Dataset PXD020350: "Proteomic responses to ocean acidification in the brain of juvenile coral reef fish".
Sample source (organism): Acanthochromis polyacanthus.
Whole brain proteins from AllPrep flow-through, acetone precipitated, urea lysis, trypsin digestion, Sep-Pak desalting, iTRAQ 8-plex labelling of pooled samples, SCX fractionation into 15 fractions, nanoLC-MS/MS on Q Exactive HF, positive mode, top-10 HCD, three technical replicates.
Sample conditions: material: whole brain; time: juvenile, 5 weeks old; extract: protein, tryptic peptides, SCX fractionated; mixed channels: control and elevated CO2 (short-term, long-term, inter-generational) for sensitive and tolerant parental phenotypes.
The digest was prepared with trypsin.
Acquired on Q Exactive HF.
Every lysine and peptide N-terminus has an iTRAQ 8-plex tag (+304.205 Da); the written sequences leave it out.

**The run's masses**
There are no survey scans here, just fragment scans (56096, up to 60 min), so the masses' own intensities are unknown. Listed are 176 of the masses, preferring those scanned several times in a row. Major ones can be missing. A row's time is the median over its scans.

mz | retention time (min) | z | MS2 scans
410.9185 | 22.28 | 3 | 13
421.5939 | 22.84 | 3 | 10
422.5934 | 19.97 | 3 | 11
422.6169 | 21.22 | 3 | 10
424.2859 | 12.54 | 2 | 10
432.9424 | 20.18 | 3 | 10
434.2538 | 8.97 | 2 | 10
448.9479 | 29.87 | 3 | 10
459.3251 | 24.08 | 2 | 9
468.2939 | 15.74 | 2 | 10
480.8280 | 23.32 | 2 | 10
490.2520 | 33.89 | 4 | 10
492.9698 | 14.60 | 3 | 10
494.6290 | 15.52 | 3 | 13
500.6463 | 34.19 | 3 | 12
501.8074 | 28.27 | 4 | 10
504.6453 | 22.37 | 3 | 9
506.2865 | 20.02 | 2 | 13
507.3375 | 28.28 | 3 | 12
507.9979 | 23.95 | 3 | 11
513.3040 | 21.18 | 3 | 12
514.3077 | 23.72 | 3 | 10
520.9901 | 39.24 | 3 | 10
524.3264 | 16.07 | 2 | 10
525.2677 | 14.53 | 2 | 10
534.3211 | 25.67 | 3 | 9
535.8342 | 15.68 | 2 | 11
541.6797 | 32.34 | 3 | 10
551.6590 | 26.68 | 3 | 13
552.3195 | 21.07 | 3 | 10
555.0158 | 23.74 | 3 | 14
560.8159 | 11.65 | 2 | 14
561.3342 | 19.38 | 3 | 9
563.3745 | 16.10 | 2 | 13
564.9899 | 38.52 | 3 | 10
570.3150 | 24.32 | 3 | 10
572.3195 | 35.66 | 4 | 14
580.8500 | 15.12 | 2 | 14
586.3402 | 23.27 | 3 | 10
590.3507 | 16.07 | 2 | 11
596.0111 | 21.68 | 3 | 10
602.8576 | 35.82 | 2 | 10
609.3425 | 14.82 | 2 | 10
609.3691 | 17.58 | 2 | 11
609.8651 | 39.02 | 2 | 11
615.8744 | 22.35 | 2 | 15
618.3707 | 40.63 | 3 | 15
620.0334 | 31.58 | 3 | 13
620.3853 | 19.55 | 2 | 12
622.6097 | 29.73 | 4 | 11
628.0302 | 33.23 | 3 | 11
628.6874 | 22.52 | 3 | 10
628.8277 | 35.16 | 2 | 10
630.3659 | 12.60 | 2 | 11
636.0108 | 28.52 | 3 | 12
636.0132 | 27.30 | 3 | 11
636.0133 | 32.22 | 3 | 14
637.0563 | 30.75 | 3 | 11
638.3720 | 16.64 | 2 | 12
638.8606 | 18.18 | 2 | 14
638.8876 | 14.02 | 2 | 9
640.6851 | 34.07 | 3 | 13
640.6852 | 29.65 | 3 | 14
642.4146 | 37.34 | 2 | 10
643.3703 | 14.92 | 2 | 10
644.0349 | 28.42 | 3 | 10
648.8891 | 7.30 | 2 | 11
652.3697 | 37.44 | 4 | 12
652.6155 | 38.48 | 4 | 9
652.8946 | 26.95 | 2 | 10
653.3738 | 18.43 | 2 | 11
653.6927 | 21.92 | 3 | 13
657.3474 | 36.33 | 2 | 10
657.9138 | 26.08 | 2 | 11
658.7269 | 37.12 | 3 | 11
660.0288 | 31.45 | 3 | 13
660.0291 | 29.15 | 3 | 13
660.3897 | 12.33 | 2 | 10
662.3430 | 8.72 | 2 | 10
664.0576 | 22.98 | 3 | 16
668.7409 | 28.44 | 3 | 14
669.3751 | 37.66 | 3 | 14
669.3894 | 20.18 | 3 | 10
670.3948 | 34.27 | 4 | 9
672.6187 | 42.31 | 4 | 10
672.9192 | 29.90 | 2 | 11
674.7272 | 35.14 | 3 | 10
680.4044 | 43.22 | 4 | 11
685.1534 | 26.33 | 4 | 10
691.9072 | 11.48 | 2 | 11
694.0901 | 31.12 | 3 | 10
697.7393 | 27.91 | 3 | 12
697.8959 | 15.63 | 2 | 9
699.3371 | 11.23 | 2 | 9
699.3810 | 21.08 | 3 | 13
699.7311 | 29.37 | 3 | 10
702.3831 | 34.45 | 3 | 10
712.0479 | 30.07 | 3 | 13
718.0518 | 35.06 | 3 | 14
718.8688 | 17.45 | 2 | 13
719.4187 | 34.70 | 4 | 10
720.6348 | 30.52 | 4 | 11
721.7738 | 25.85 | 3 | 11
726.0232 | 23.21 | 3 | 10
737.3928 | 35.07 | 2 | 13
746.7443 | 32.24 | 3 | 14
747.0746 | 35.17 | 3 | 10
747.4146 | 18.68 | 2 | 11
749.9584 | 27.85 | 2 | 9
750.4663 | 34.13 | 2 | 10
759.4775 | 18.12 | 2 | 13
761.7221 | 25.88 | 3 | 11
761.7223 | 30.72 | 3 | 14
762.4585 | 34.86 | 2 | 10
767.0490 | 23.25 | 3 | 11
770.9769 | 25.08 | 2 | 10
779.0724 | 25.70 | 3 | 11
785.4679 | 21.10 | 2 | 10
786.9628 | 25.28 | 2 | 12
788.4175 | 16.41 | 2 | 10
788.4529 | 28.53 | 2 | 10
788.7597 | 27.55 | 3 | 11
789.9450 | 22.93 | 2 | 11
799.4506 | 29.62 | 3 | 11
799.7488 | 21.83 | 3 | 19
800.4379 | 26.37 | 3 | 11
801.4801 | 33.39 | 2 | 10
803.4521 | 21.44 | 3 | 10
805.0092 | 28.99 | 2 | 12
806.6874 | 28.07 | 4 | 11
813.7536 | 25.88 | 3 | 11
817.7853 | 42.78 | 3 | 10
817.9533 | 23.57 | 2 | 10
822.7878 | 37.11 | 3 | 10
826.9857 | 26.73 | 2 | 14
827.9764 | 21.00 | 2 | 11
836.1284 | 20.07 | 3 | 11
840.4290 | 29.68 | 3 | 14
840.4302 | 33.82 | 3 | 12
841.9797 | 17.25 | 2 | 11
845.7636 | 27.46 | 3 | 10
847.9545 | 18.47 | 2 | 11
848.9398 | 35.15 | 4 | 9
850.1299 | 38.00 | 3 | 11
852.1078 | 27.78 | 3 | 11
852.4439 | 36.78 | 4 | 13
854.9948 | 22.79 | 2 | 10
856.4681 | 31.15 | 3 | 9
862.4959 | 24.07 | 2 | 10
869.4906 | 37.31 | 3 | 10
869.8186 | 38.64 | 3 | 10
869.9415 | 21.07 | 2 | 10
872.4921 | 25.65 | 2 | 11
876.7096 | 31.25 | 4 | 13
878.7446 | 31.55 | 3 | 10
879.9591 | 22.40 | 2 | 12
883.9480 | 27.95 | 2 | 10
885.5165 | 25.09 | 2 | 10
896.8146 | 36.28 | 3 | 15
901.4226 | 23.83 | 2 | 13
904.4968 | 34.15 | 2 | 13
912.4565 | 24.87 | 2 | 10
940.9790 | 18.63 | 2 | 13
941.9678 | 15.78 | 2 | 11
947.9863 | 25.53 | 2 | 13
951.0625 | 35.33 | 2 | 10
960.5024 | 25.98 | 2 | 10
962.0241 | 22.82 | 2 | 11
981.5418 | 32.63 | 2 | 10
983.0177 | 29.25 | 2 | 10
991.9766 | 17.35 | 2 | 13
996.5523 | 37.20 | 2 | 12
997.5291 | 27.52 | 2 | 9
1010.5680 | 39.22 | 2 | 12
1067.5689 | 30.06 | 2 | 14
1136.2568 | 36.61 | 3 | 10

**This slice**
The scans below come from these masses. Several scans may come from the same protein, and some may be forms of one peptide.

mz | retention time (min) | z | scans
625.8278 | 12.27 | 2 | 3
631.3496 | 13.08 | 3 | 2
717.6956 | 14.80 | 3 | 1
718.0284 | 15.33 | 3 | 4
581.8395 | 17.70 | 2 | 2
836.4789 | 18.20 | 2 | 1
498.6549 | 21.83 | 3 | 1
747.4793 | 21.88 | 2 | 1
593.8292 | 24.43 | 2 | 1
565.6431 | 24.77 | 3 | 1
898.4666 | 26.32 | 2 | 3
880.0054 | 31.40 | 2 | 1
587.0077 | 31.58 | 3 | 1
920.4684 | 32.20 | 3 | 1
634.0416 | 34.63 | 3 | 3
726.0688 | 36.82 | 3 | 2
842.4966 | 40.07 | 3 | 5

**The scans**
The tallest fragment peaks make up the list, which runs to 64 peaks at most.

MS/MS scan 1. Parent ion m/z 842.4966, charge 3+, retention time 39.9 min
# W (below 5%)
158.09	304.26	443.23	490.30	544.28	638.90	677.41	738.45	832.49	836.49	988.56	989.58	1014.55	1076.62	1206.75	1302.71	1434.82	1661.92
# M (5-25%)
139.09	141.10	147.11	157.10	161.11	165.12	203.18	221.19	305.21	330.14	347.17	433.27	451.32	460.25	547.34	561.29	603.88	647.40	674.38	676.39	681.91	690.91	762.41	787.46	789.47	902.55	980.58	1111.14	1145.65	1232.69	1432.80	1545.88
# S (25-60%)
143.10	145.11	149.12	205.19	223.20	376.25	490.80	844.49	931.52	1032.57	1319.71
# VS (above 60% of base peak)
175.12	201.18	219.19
Proposed sequence: AGKDLISSLTSGLLTIGDR [very high]
From: ATP-citrate synthase (A0A3Q1GYE6)
Matched peaks: 158.09 y_1-NH3, 175.12 y_1, 305.21 tag ion, 330.14 y_3-NH3, 347.17 y_3, 376.25 b_1, 433.27 b_2, 443.23 y_4-NH3, 460.25 y_4, 490.80 b_4^2+, 544.28 y_5-NH3, 547.34 b_5^2+, 561.29 y_5, 603.88 b_6^2+, 638.90 b_7-NH3^2+, 647.40 b_7^2+, 674.38 y_6, 681.91 b_8-H2O^2+, 690.91 b_8^2+, 738.45 b_9-H2O^2+, 787.46 y_7, 789.47 b_10-NH3^2+, 832.49 b_11-H2O^2+, 836.49 precursor-H2O^3+, 844.49 y_8, 931.52 y_9, 1014.55 y_10-H2O, 1032.57 y_10, 1145.65 y_11, 1206.75 b_6, 1232.69 y_12, 1319.71 y_13, 1432.80 y_14, 1545.88 y_15

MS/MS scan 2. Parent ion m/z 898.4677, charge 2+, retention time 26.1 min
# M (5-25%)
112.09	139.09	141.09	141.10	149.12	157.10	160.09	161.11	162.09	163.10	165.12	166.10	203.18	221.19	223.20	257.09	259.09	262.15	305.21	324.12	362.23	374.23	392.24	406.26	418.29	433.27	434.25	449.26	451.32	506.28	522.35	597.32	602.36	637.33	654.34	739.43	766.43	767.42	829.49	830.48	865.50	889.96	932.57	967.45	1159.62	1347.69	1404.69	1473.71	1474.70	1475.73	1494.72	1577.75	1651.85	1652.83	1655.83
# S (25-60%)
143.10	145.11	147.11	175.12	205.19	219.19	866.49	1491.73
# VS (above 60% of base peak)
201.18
Proposed sequence: SGGMSNELNNIISR [very high]
From: ATP-citrate synthase (A0A3Q1GYE6)
Matched peaks: 112.09 R-NH3 immonium, 175.12 y_1, 262.15 y_2, 305.21 tag ion, 392.24 b_1, 449.26 b_2, 506.28 b_3, 602.36 y_5, 637.33 b_4, 829.49 y_7, 889.96 precursor-NH3^2+, 967.45 b_7, 1159.62 y_10, 1347.69 y_12, 1404.69 y_13

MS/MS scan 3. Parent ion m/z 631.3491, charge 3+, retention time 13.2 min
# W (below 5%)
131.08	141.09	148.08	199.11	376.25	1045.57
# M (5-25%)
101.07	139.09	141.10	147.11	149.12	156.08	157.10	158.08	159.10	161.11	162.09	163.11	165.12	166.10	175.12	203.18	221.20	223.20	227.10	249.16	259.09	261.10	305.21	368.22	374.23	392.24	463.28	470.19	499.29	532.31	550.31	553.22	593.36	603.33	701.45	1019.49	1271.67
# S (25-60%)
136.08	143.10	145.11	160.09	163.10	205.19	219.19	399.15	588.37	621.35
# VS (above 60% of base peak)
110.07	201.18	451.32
Proposed sequence: SASAPEGDATLHK [very high]
From: Target of myb1 like 2 membrane trafficking protein (A0A3Q1GHU8)
Matched peaks: 110.07 H immonium, 305.21 tag ion, 392.24 b_1, 399.15 PEGD internal, 451.32 y_1, 463.28 b_2, 470.19 PEGDA internal, 532.31 b_3-H2O, 550.31 b_3, 588.37 y_2, 593.36 a_4, 603.33 b_4-H2O, 621.35 b_4, 701.45 y_3, 1019.49 b_8, 1045.57 y_7, 1271.67 y_9

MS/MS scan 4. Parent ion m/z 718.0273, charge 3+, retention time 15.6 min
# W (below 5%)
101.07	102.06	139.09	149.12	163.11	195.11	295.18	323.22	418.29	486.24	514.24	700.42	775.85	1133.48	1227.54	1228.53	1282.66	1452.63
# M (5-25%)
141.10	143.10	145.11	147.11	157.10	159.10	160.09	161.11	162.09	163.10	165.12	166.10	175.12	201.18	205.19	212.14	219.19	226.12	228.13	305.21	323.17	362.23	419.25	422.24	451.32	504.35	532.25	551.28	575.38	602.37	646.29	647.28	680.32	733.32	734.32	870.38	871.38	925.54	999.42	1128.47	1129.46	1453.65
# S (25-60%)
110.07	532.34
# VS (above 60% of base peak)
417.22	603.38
Proposed sequence: GGLAPPQVEEHSNN(deam)GQGR [very high]
From: Purine-rich element-binding protein gamma (A0A3Q1GFT8)
Matched peaks: 101.07 Q immonium, 102.06 E immonium, 110.07 H immonium, 175.12 y_1, 195.11 PP internal, 226.12 PQ internal, 228.13 QV internal, 305.21 tag ion, 323.17 PPQ internal, 362.23 b_1, 417.22 y_4, 419.25 b_2, 422.24 PPQV internal, 504.35 a_3, 532.25 y_5, 532.34 b_3, 551.28 PPQVE internal, 575.38 a_4, 603.38 b_4, 646.29 y_6, 680.32 PPQVEE internal, 700.42 b_5, 733.32 y_7, 870.38 y_8, 925.54 b_7, 999.42 y_9, 1128.47 y_10, 1129.46 y_10 isotope, 1227.54 y_11, 1228.53 y_11 isotope, 1452.63 y_13

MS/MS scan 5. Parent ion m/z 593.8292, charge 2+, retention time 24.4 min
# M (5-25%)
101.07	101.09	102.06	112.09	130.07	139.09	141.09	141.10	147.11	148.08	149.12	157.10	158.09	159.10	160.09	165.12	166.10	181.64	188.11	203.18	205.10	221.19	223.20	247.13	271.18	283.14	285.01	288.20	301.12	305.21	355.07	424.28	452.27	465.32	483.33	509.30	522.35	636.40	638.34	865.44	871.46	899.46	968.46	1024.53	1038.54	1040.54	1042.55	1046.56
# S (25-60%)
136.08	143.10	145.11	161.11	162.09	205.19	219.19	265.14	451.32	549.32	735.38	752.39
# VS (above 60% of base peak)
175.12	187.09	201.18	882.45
Proposed sequence: FGENFIR [very high]
From: Purine-rich element-binding protein gamma (A0A3Q1GFT8)
Matched peaks: 102.06 E immonium, 112.09 R-NH3 immonium, 158.09 y_1-NH3, 175.12 y_1, 271.18 y_2-NH3, 288.20 y_2, 301.12 GEN internal, 305.21 tag ion, 424.28 a_1, 509.30 b_2, 549.32 y_4, 638.34 b_3, 735.38 y_6, 752.39 b_4, 871.46 a_5, 882.45 b_5-NH3, 899.46 b_5

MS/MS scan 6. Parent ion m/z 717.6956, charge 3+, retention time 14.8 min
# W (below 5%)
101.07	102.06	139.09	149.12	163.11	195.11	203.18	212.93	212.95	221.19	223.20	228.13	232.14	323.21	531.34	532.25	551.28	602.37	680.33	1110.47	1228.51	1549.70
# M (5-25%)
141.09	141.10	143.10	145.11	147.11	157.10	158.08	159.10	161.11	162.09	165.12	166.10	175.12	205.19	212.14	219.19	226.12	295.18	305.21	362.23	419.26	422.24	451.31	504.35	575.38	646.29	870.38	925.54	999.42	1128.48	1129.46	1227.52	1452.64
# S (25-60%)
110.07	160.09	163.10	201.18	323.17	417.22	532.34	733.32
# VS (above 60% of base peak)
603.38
Compared with scan 4, this peptide measures about 1.00 Da lighter. The peaks in common include that scan's b_1, b_2, b_3, b_4, b_7, y_1 and y_4.
Proposed sequence: GGLAPPQVEEHSNNGQGR [moderate]
From: Purine-rich element-binding protein gamma (A0A3Q1GFT8), if the peptide is right
Matched peaks: 101.07 Q immonium, 102.06 E immonium, 110.07 H immonium, 175.12 y_1, 232.14 y_2, 305.21 tag ion, 323.17 PPQ internal, 362.23 b_1, 417.22 y_4, 419.26 b_2, 422.24 PPQV internal, 504.35 a_3, 532.34 b_3, 551.28 PPQVE internal, 575.38 a_4, 603.38 b_4, 680.33 PPQVEE internal, 925.54 b_7, 1110.47 y_10-NH3

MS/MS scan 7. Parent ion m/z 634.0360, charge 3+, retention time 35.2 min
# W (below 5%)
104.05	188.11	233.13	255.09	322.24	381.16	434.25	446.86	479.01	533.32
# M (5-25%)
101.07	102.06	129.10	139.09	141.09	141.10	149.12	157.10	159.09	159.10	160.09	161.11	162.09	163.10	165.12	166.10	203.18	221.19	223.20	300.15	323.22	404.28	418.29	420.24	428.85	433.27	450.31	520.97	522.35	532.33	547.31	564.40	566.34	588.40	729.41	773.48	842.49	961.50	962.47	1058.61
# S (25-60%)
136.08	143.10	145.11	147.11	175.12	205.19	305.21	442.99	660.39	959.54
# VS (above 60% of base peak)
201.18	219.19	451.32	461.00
Proposed sequence: QNLIADVLYDK [very high]
From: Ubiquitin carboxyl-terminal hydrolase 4 (A0A3Q1FAI7)
Matched peaks: 101.07 Q immonium, 136.08 Y immonium, 300.15 IAD internal, 305.21 tag ion, 433.27 b_1, 451.32 y_1, 547.31 b_2, 566.34 y_2, 660.39 b_3, 729.41 y_3, 773.48 b_4, 842.49 y_4, 959.54 b_6, 1058.61 b_7

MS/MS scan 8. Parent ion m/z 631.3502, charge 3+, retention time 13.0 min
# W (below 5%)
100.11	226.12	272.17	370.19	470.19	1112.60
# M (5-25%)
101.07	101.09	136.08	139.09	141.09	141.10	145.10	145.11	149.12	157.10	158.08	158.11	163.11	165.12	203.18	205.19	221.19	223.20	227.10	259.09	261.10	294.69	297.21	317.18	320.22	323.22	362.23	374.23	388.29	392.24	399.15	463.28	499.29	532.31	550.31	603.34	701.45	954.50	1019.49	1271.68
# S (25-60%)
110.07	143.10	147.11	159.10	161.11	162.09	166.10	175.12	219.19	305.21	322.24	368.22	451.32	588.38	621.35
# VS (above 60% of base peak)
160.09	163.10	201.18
Same precursor as scan 3 and at about the same time. Shared peaks include scan 3's b_2, b_3, b_4, b_8, y_1, y_2, y_3 and y_9.
Proposed sequence: SASAPEGDATLHK [very high]
From: Target of myb1 like 2 membrane trafficking protein (A0A3Q1GHU8)
Matched peaks: 110.07 H immonium, 294.69 y_2^2+, 305.21 tag ion, 392.24 b_1, 451.32 y_1, 463.28 b_2, 532.31 b_3-H2O, 550.31 b_3, 588.38 y_2, 603.34 b_4-H2O, 621.35 b_4, 701.45 y_3, 1019.49 b_8, 1271.68 y_9

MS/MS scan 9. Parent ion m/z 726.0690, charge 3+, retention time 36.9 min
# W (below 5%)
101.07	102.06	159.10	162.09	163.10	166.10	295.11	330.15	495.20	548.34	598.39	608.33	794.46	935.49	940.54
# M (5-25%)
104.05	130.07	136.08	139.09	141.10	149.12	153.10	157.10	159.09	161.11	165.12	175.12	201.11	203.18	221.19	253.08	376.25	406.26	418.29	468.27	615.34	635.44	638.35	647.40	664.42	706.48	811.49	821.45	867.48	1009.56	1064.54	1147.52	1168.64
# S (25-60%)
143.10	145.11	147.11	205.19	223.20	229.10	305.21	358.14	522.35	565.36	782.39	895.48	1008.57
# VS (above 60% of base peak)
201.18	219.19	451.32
Proposed sequence: AFDSGILPMEFVNK [very high]
From: ATP-citrate synthase (A0A3Q1GYE6)
Matched peaks: 102.06 E immonium, 104.05 M immonium, 358.14 PME internal, 376.25 b_1, 406.26 y_4^2+, 451.32 y_1, 548.34 y_2-NH3, 565.36 y_2, 638.35 b_3, 647.40 y_3-NH3, 664.42 y_3, 782.39 b_5, 794.46 y_4-NH3, 811.49 y_4, 867.48 a_6, 895.48 b_6, 940.54 y_5, 1008.57 b_7, 1168.64 y_7

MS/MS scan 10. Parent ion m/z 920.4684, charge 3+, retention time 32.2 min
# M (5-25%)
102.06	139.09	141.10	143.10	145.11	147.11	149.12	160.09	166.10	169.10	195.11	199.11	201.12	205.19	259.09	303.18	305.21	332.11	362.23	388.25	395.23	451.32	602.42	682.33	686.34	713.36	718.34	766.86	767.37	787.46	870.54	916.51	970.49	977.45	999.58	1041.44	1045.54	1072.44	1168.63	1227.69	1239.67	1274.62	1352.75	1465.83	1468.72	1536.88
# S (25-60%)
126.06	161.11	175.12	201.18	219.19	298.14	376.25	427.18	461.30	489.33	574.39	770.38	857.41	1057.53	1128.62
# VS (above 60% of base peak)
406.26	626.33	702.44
Proposed sequence: GVIQPAEEVPPPTVPM(ox)DYSWAR [very high]
From: ATP-citrate synthase (A0A3Q1GYE6)
Matched peaks: 102.06 E immonium, 175.12 y_1, 298.14 PAE internal, 305.21 tag ion, 362.23 b_1, 395.23 PPTV internal, 427.18 PAEE internal, 461.30 b_2, 574.39 b_3, 682.33 y_5, 686.34 y_12-CH4SO^2+, 702.44 b_4, 718.34 y_12^2+, 766.86 y_13^2+, 767.37 y_13^2+ isotope, 870.54 b_6, 977.45 y_8-CH4SO, 999.58 b_7, 1041.44 y_8, 1128.62 b_8, 1227.69 b_9, 1274.62 y_11-CH4SO, 1468.72 y_13-CH4SO
Probably mixed in: ALIAGGGAPEIELAVR/2 at m/z 921.04, with 489.33 b_2, 602.42 b_3, 1168.63 y_12, 1239.67 y_13, 1352.75 y_14, 1465.83 y_15

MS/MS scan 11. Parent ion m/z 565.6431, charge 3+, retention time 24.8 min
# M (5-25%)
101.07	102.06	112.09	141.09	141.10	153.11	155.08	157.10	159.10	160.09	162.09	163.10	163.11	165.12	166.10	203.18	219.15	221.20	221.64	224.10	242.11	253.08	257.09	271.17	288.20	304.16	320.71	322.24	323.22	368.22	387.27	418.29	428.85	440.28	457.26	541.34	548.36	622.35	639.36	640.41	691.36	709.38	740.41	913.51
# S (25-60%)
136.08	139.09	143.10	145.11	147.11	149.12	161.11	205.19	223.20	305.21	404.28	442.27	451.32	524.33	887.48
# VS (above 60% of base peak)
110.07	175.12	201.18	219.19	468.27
Proposed sequence: YPGSVFTDHVLR [very high]
From: ATP-citrate synthase (A0A3Q1GYE6)
Matched peaks: 110.07 H immonium, 112.09 R-NH3 immonium, 136.08 Y immonium, 175.12 y_1, 224.10 PGS-H2O internal, 242.11 PGS internal, 271.17 y_2-NH3, 288.20 y_2, 305.21 tag ion, 387.27 y_3, 440.28 a_1, 468.27 b_1, 524.33 y_4, 622.35 b_3, 639.36 y_5, 691.36 b_4-H2O, 709.38 b_4, 740.41 y_6, 887.48 y_7

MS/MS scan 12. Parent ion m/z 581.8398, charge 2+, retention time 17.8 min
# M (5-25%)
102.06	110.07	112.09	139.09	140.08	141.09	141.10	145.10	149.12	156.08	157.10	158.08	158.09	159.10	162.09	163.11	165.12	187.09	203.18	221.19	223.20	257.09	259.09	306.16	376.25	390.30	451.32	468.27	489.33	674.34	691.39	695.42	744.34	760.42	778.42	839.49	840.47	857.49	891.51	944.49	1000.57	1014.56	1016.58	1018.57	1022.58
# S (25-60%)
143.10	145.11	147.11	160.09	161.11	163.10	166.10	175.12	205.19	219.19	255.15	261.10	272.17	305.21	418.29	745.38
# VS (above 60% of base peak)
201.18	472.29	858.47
Proposed sequence: IASDSLPR [very high]
From: Purine-rich element-binding protein gamma (A0A3Q1GFT8)
Matched peaks: 112.09 R-NH3 immonium, 158.09 y_1-NH3, 175.12 y_1, 255.15 y_2-NH3, 272.17 y_2, 305.21 tag ion, 390.30 a_1, 418.29 b_1, 472.29 y_4, 489.33 b_2, 674.34 y_6, 691.39 b_4, 745.38 y_7, 778.42 b_5, 891.51 b_6

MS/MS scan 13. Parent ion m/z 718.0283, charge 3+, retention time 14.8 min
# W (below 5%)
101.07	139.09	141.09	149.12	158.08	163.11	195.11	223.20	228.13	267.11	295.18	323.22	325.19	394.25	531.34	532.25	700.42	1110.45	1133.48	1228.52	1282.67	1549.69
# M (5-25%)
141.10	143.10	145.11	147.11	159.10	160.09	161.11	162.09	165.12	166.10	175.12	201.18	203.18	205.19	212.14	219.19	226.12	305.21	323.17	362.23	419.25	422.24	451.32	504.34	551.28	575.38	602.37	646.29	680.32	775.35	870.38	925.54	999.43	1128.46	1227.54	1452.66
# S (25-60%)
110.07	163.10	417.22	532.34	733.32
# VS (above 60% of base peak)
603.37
The same precursor as scan 4. Recurring here: that scan's y_4, y_5, y_6, y_7, y_8, y_9, y_10 and y_11.
Proposed sequence: GGLAPPQVEEHSNN(deam)GQGR [very high]
From: Purine-rich element-binding protein gamma (A0A3Q1GFT8)
Matched peaks: 101.07 Q immonium, 110.07 H immonium, 175.12 y_1, 195.11 PP internal, 226.12 PQ internal, 228.13 QV internal, 267.11 EH internal, 305.21 tag ion, 323.17 PPQ internal, 325.19 PQV internal, 362.23 b_1, 417.22 y_4, 419.25 b_2, 422.24 PPQV internal, 504.34 a_3, 532.25 y_5, 532.34 b_3, 551.28 PPQVE internal, 575.38 a_4, 603.37 b_4, 646.29 y_6, 680.32 PPQVEE internal, 700.42 b_5, 733.32 y_7, 775.35 y_14^2+, 870.38 y_8, 925.54 b_7, 999.43 y_9, 1110.45 y_10-H2O, 1128.46 y_10, 1227.54 y_11, 1452.66 y_13, 1549.69 y_14

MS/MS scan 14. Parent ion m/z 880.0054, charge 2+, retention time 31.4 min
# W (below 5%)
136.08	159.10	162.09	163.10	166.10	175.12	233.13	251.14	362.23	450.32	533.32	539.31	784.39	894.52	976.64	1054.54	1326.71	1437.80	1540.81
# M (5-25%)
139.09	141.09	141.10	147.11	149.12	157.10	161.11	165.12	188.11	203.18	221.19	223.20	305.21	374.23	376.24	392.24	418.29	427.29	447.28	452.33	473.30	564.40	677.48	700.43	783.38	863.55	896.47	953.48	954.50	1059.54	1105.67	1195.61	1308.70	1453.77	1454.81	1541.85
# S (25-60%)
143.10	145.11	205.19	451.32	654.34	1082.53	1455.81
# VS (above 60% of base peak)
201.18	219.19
Proposed sequence: SFDELGEIIK [very high]
From: ATP-citrate synthase (A0A3Q1GYE6)
Matched peaks: 305.21 tag ion, 392.24 b_1, 451.32 y_1, 539.31 b_2, 564.40 y_2, 654.34 b_3, 677.48 y_3, 783.38 b_4, 863.55 y_5, 896.47 b_5, 953.48 b_6, 976.64 y_6, 1054.54 a_7, 1082.53 b_7, 1105.67 y_7, 1195.61 b_8, 1308.70 b_9

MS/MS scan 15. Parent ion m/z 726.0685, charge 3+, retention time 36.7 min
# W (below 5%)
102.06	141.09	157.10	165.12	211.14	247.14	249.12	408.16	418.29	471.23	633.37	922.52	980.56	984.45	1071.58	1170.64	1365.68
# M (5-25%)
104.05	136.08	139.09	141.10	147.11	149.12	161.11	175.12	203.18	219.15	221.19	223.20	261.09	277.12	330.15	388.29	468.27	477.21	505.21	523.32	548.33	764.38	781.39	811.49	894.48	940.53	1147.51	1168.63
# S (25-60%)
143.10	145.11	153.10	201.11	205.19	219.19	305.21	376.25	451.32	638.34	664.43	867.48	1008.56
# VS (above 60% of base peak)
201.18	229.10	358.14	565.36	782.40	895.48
Same precursor as scan 9 and at about the same time. Recurring here: that scan's b_6, b_7, y_1, y_2, y_3, y_4, y_5 and y_7.
Proposed sequence: AFDSGILPMEFVNK [very high]
From: ATP-citrate synthase (A0A3Q1GYE6)
Matched peaks: 102.06 E immonium, 104.05 M immonium, 201.11 PM-CO internal, 211.14 LP internal, 219.15 FV-CO internal, 229.10 PM internal, 247.14 FV internal, 249.12 EF-CO internal, 261.09 ME internal, 277.12 EF internal, 305.21 tag ion, 358.14 PME internal, 376.25 b_1, 408.16 MEF internal, 451.32 y_1, 471.23 LPME internal, 505.21 PMEF internal, 523.32 b_2, 548.33 y_2-NH3, 565.36 y_2, 638.34 b_3, 664.43 y_3, 764.38 b_5-H2O, 782.40 b_5, 811.49 y_4, 867.48 a_6, 895.48 b_6, 940.53 y_5, 980.56 a_7, 1008.56 b_7, 1071.58 y_6, 1168.63 y_7

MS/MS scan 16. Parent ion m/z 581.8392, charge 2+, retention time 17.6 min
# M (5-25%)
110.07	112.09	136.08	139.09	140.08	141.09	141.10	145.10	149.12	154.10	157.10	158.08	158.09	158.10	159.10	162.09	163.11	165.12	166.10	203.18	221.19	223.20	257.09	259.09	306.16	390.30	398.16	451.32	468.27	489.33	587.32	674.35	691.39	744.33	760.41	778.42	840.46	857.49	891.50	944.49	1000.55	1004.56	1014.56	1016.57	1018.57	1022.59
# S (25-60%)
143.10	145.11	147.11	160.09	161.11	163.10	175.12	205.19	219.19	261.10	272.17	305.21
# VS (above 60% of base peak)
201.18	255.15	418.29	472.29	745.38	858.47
The same precursor as scan 12 and at about the same time. Shared peaks include that scan's b_4, b_5, b_6, y_1, y_2, y_4, y_6 and y_7.
Proposed sequence: IASDSLPR [very high]
From: Purine-rich element-binding protein gamma (A0A3Q1GFT8)
Matched peaks: 112.09 R-NH3 immonium, 158.09 y_1-NH3, 175.12 y_1, 255.15 y_2-NH3, 272.17 y_2, 305.21 tag ion, 390.30 a_1, 418.29 b_1, 472.29 y_4, 489.33 b_2, 587.32 y_5, 674.35 y_6, 691.39 b_4, 745.38 y_7, 760.41 b_5-H2O, 778.42 b_5, 891.50 b_6

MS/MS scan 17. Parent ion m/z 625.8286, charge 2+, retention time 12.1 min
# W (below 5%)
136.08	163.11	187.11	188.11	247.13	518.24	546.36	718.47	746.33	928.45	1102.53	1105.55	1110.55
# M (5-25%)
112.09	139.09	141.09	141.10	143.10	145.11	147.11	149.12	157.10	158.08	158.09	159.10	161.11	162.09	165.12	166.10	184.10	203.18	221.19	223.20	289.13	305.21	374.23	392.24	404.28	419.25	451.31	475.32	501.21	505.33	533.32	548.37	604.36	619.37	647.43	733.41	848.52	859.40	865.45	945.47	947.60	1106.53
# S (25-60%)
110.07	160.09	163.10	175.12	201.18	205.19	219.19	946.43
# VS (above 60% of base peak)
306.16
Proposed sequence: SINNPDMR [very high]
From: ATP-citrate synthase (A0A3Q1GYE6)
Matched peaks: 112.09 R-NH3 immonium, 158.09 y_1-NH3, 175.12 y_1, 289.13 y_2-NH3, 305.21 tag ion, 306.16 y_2, 392.24 b_1, 501.21 y_4-NH3, 505.33 b_2, 518.24 y_4, 619.37 b_3, 733.41 b_4, 746.33 y_6, 859.40 y_7

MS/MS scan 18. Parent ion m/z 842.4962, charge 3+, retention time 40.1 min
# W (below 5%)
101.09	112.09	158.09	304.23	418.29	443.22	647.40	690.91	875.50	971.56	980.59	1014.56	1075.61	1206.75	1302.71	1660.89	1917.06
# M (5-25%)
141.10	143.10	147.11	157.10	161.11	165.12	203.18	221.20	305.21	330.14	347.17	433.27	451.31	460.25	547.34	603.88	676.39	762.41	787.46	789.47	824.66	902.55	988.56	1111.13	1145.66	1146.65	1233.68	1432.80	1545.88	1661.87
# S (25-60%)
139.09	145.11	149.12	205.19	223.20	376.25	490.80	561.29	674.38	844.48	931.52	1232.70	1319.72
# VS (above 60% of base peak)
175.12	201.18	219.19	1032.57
Same precursor as scan 1 and at about the same time. Recurring here: that scan's y_8, y_9, y_10, y_11, y_12, y_13, y_14 and y_15.
Proposed sequence: AGKDLISSLTSGLLTIGDR [very high]
From: ATP-citrate synthase (A0A3Q1GYE6)
Matched peaks: 112.09 R-NH3 immonium, 158.09 y_1-NH3, 175.12 y_1, 305.21 tag ion, 330.14 y_3-NH3, 347.17 y_3, 376.25 b_1, 433.27 b_2, 443.22 y_4-NH3, 460.25 y_4, 490.80 b_4^2+, 547.34 b_5^2+, 561.29 y_5, 603.88 b_6^2+, 647.40 b_7^2+, 674.38 y_6, 690.91 b_8^2+, 787.46 y_7, 789.47 b_10-NH3^2+, 844.48 y_8, 931.52 y_9, 980.59 b_4, 1014.56 y_10-H2O, 1032.57 y_10, 1075.61 y_18^2+, 1145.66 y_11, 1206.75 b_6, 1232.70 y_12, 1302.71 y_13-NH3, 1319.72 y_13, 1432.80 y_14, 1545.88 y_15, 1660.89 y_16

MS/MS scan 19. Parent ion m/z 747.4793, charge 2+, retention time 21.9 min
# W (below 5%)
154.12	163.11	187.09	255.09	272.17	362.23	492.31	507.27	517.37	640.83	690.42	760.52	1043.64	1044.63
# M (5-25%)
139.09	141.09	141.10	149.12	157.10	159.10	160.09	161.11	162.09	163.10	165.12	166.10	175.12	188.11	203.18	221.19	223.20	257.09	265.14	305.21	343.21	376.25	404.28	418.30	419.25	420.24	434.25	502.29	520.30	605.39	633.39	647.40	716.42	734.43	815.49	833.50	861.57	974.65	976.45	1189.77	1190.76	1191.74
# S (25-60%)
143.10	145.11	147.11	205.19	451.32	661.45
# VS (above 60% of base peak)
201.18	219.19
Proposed sequence: NTITVPLK [very high]
From: Purine-rich element-binding protein gamma (A0A3Q1GFT8)
Matched peaks: 305.21 tag ion, 419.25 b_1, 451.32 y_1, 492.31 a_2, 502.29 b_2-H2O, 520.30 b_2, 605.39 a_3, 633.39 b_3, 661.45 y_3, 716.42 b_4-H2O, 734.43 b_4, 760.52 y_4, 815.49 b_5-H2O, 833.50 b_5, 861.57 y_5, 974.65 y_6, 1043.64 b_7

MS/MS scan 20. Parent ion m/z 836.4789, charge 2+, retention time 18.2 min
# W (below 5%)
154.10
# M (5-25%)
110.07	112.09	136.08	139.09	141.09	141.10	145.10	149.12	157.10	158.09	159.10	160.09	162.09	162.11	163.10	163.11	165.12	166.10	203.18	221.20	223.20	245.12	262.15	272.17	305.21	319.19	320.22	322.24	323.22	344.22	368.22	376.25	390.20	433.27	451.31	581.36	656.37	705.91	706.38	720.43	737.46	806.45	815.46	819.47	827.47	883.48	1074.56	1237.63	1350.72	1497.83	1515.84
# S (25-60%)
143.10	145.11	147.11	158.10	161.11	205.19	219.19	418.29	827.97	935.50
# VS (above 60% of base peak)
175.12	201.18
Proposed sequence: LYRPGSVAYVSR [very high]
From: ATP-citrate synthase (A0A3Q1GYE6)
Matched peaks: 112.09 R-NH3 immonium, 136.08 Y immonium, 158.09 y_1-NH3, 175.12 y_1, 245.12 y_2-NH3, 262.15 y_2, 305.21 tag ion, 418.29 b_1, 581.36 b_2, 656.37 b_9^2+, 705.91 b_10^2+, 720.43 b_3-NH3, 737.46 b_3, 827.47 precursor-H2O^2+, 827.97 precursor-NH3^2+, 935.50 y_9, 1074.56 y_10-NH3, 1237.63 y_11-NH3, 1497.83 b_11

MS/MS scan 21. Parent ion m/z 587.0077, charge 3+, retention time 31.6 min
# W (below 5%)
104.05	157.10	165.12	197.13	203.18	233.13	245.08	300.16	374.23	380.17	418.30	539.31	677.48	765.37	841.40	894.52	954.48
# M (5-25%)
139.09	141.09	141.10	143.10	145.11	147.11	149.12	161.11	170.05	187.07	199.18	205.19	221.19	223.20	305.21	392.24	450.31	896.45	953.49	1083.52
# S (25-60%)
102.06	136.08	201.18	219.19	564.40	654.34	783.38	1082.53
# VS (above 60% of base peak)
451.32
The same neutral mass as scan 14, at another charge and at about the same time. The peaks in common include scan 14's b_2, b_3, b_4, b_6, b_7, y_1, y_2 and y_3.
Proposed sequence: SFDELGEIIK [very high]
From: ATP-citrate synthase (A0A3Q1GYE6)
Matched peaks: 102.06 E immonium, 300.16 ELG internal, 305.21 tag ion, 392.24 b_1, 451.32 y_1, 539.31 b_2, 564.40 y_2, 654.34 b_3, 677.48 y_3, 765.37 b_4-H2O, 783.38 b_4, 953.49 b_6, 1082.53 b_7

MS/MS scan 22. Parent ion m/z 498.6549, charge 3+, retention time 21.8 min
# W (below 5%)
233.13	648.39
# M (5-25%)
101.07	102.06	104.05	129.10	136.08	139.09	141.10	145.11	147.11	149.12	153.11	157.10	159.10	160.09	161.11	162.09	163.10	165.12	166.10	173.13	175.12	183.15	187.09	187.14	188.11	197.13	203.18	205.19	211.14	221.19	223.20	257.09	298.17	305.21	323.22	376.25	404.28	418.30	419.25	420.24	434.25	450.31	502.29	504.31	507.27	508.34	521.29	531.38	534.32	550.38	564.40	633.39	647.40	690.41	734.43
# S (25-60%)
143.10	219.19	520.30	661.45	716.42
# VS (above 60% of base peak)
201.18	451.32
Same neutral mass as scan 19, at another charge and at about the same time. Shared peaks include that scan's b_1, b_2, b_3, b_4, y_1 and y_3.
Proposed sequence: NTITVPLK [very high]
From: Purine-rich element-binding protein gamma (A0A3Q1GFT8)
Matched peaks: 298.17 TVP internal, 305.21 tag ion, 419.25 b_1, 451.32 y_1, 502.29 b_2-H2O, 520.30 b_2, 564.40 y_2, 633.39 b_3, 661.45 y_3, 716.42 b_4-H2O, 734.43 b_4

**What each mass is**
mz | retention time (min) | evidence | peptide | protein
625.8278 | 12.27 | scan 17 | SINNPDMR | ATP-citrate synthase (A0A3Q1GYE6)
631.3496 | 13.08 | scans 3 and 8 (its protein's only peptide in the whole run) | SASAPEGDATLHK | Target of myb1 like 2 membrane trafficking protein (A0A3Q1GHU8) (rests on one peptide)
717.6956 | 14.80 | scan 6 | GGLAPPQVEEHSNNGQGR (uncertain) | Purine-rich element-binding protein gamma (A0A3Q1GFT8), if the peptide is right
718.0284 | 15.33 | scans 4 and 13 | GGLAPPQVEEHSNN(deam)GQGR | Purine-rich element-binding protein gamma (A0A3Q1GFT8)
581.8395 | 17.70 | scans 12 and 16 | IASDSLPR | Purine-rich element-binding protein gamma (A0A3Q1GFT8)
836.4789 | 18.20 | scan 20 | LYRPGSVAYVSR | ATP-citrate synthase (A0A3Q1GYE6)
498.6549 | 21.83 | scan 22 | NTITVPLK | Purine-rich element-binding protein gamma (A0A3Q1GFT8)
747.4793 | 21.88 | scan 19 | NTITVPLK | Purine-rich element-binding protein gamma (A0A3Q1GFT8)
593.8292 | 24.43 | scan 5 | FGENFIR | Purine-rich element-binding protein gamma (A0A3Q1GFT8)
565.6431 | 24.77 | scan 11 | YPGSVFTDHVLR | ATP-citrate synthase (A0A3Q1GYE6)
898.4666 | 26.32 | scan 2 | SGGMSNELNNIISR | ATP-citrate synthase (A0A3Q1GYE6)
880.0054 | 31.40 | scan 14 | SFDELGEIIK | ATP-citrate synthase (A0A3Q1GYE6)
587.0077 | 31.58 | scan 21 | SFDELGEIIK | ATP-citrate synthase (A0A3Q1GYE6)
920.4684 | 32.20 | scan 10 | GVIQPAEEVPPPTVPM(ox)DYSWAR | ATP-citrate synthase (A0A3Q1GYE6)
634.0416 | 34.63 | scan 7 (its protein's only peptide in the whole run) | QNLIADVLYDK | Ubiquitin carboxyl-terminal hydrolase 4 (A0A3Q1FAI7) (rests on one peptide)
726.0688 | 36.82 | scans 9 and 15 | AFDSGILPMEFVNK | ATP-citrate synthase (A0A3Q1GYE6)
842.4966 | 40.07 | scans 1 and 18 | AGKDLISSLTSGLLTIGDR | ATP-citrate synthase (A0A3Q1GYE6)

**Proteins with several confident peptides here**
- Scans 1, 2, 9, 10, 11, 14, 15, 17, 18, 20 and 21: 8 peptides of ATP-citrate synthase (A0A3Q1GYE6). These scans cover residues 617-642, 658-669, 755-764, 774-795, 882-900, 915-928 and 945-952 of its 1058 residues.
- Scans 4, 5, 12, 13, 16, 19 and 22: 4 peptides of Purine-rich element-binding protein gamma (A0A3Q1GFT8). These scans cover residues 17-24, 119-136, 296-303 and 308-314 of its 342 residues. Scan 6 may belong here too.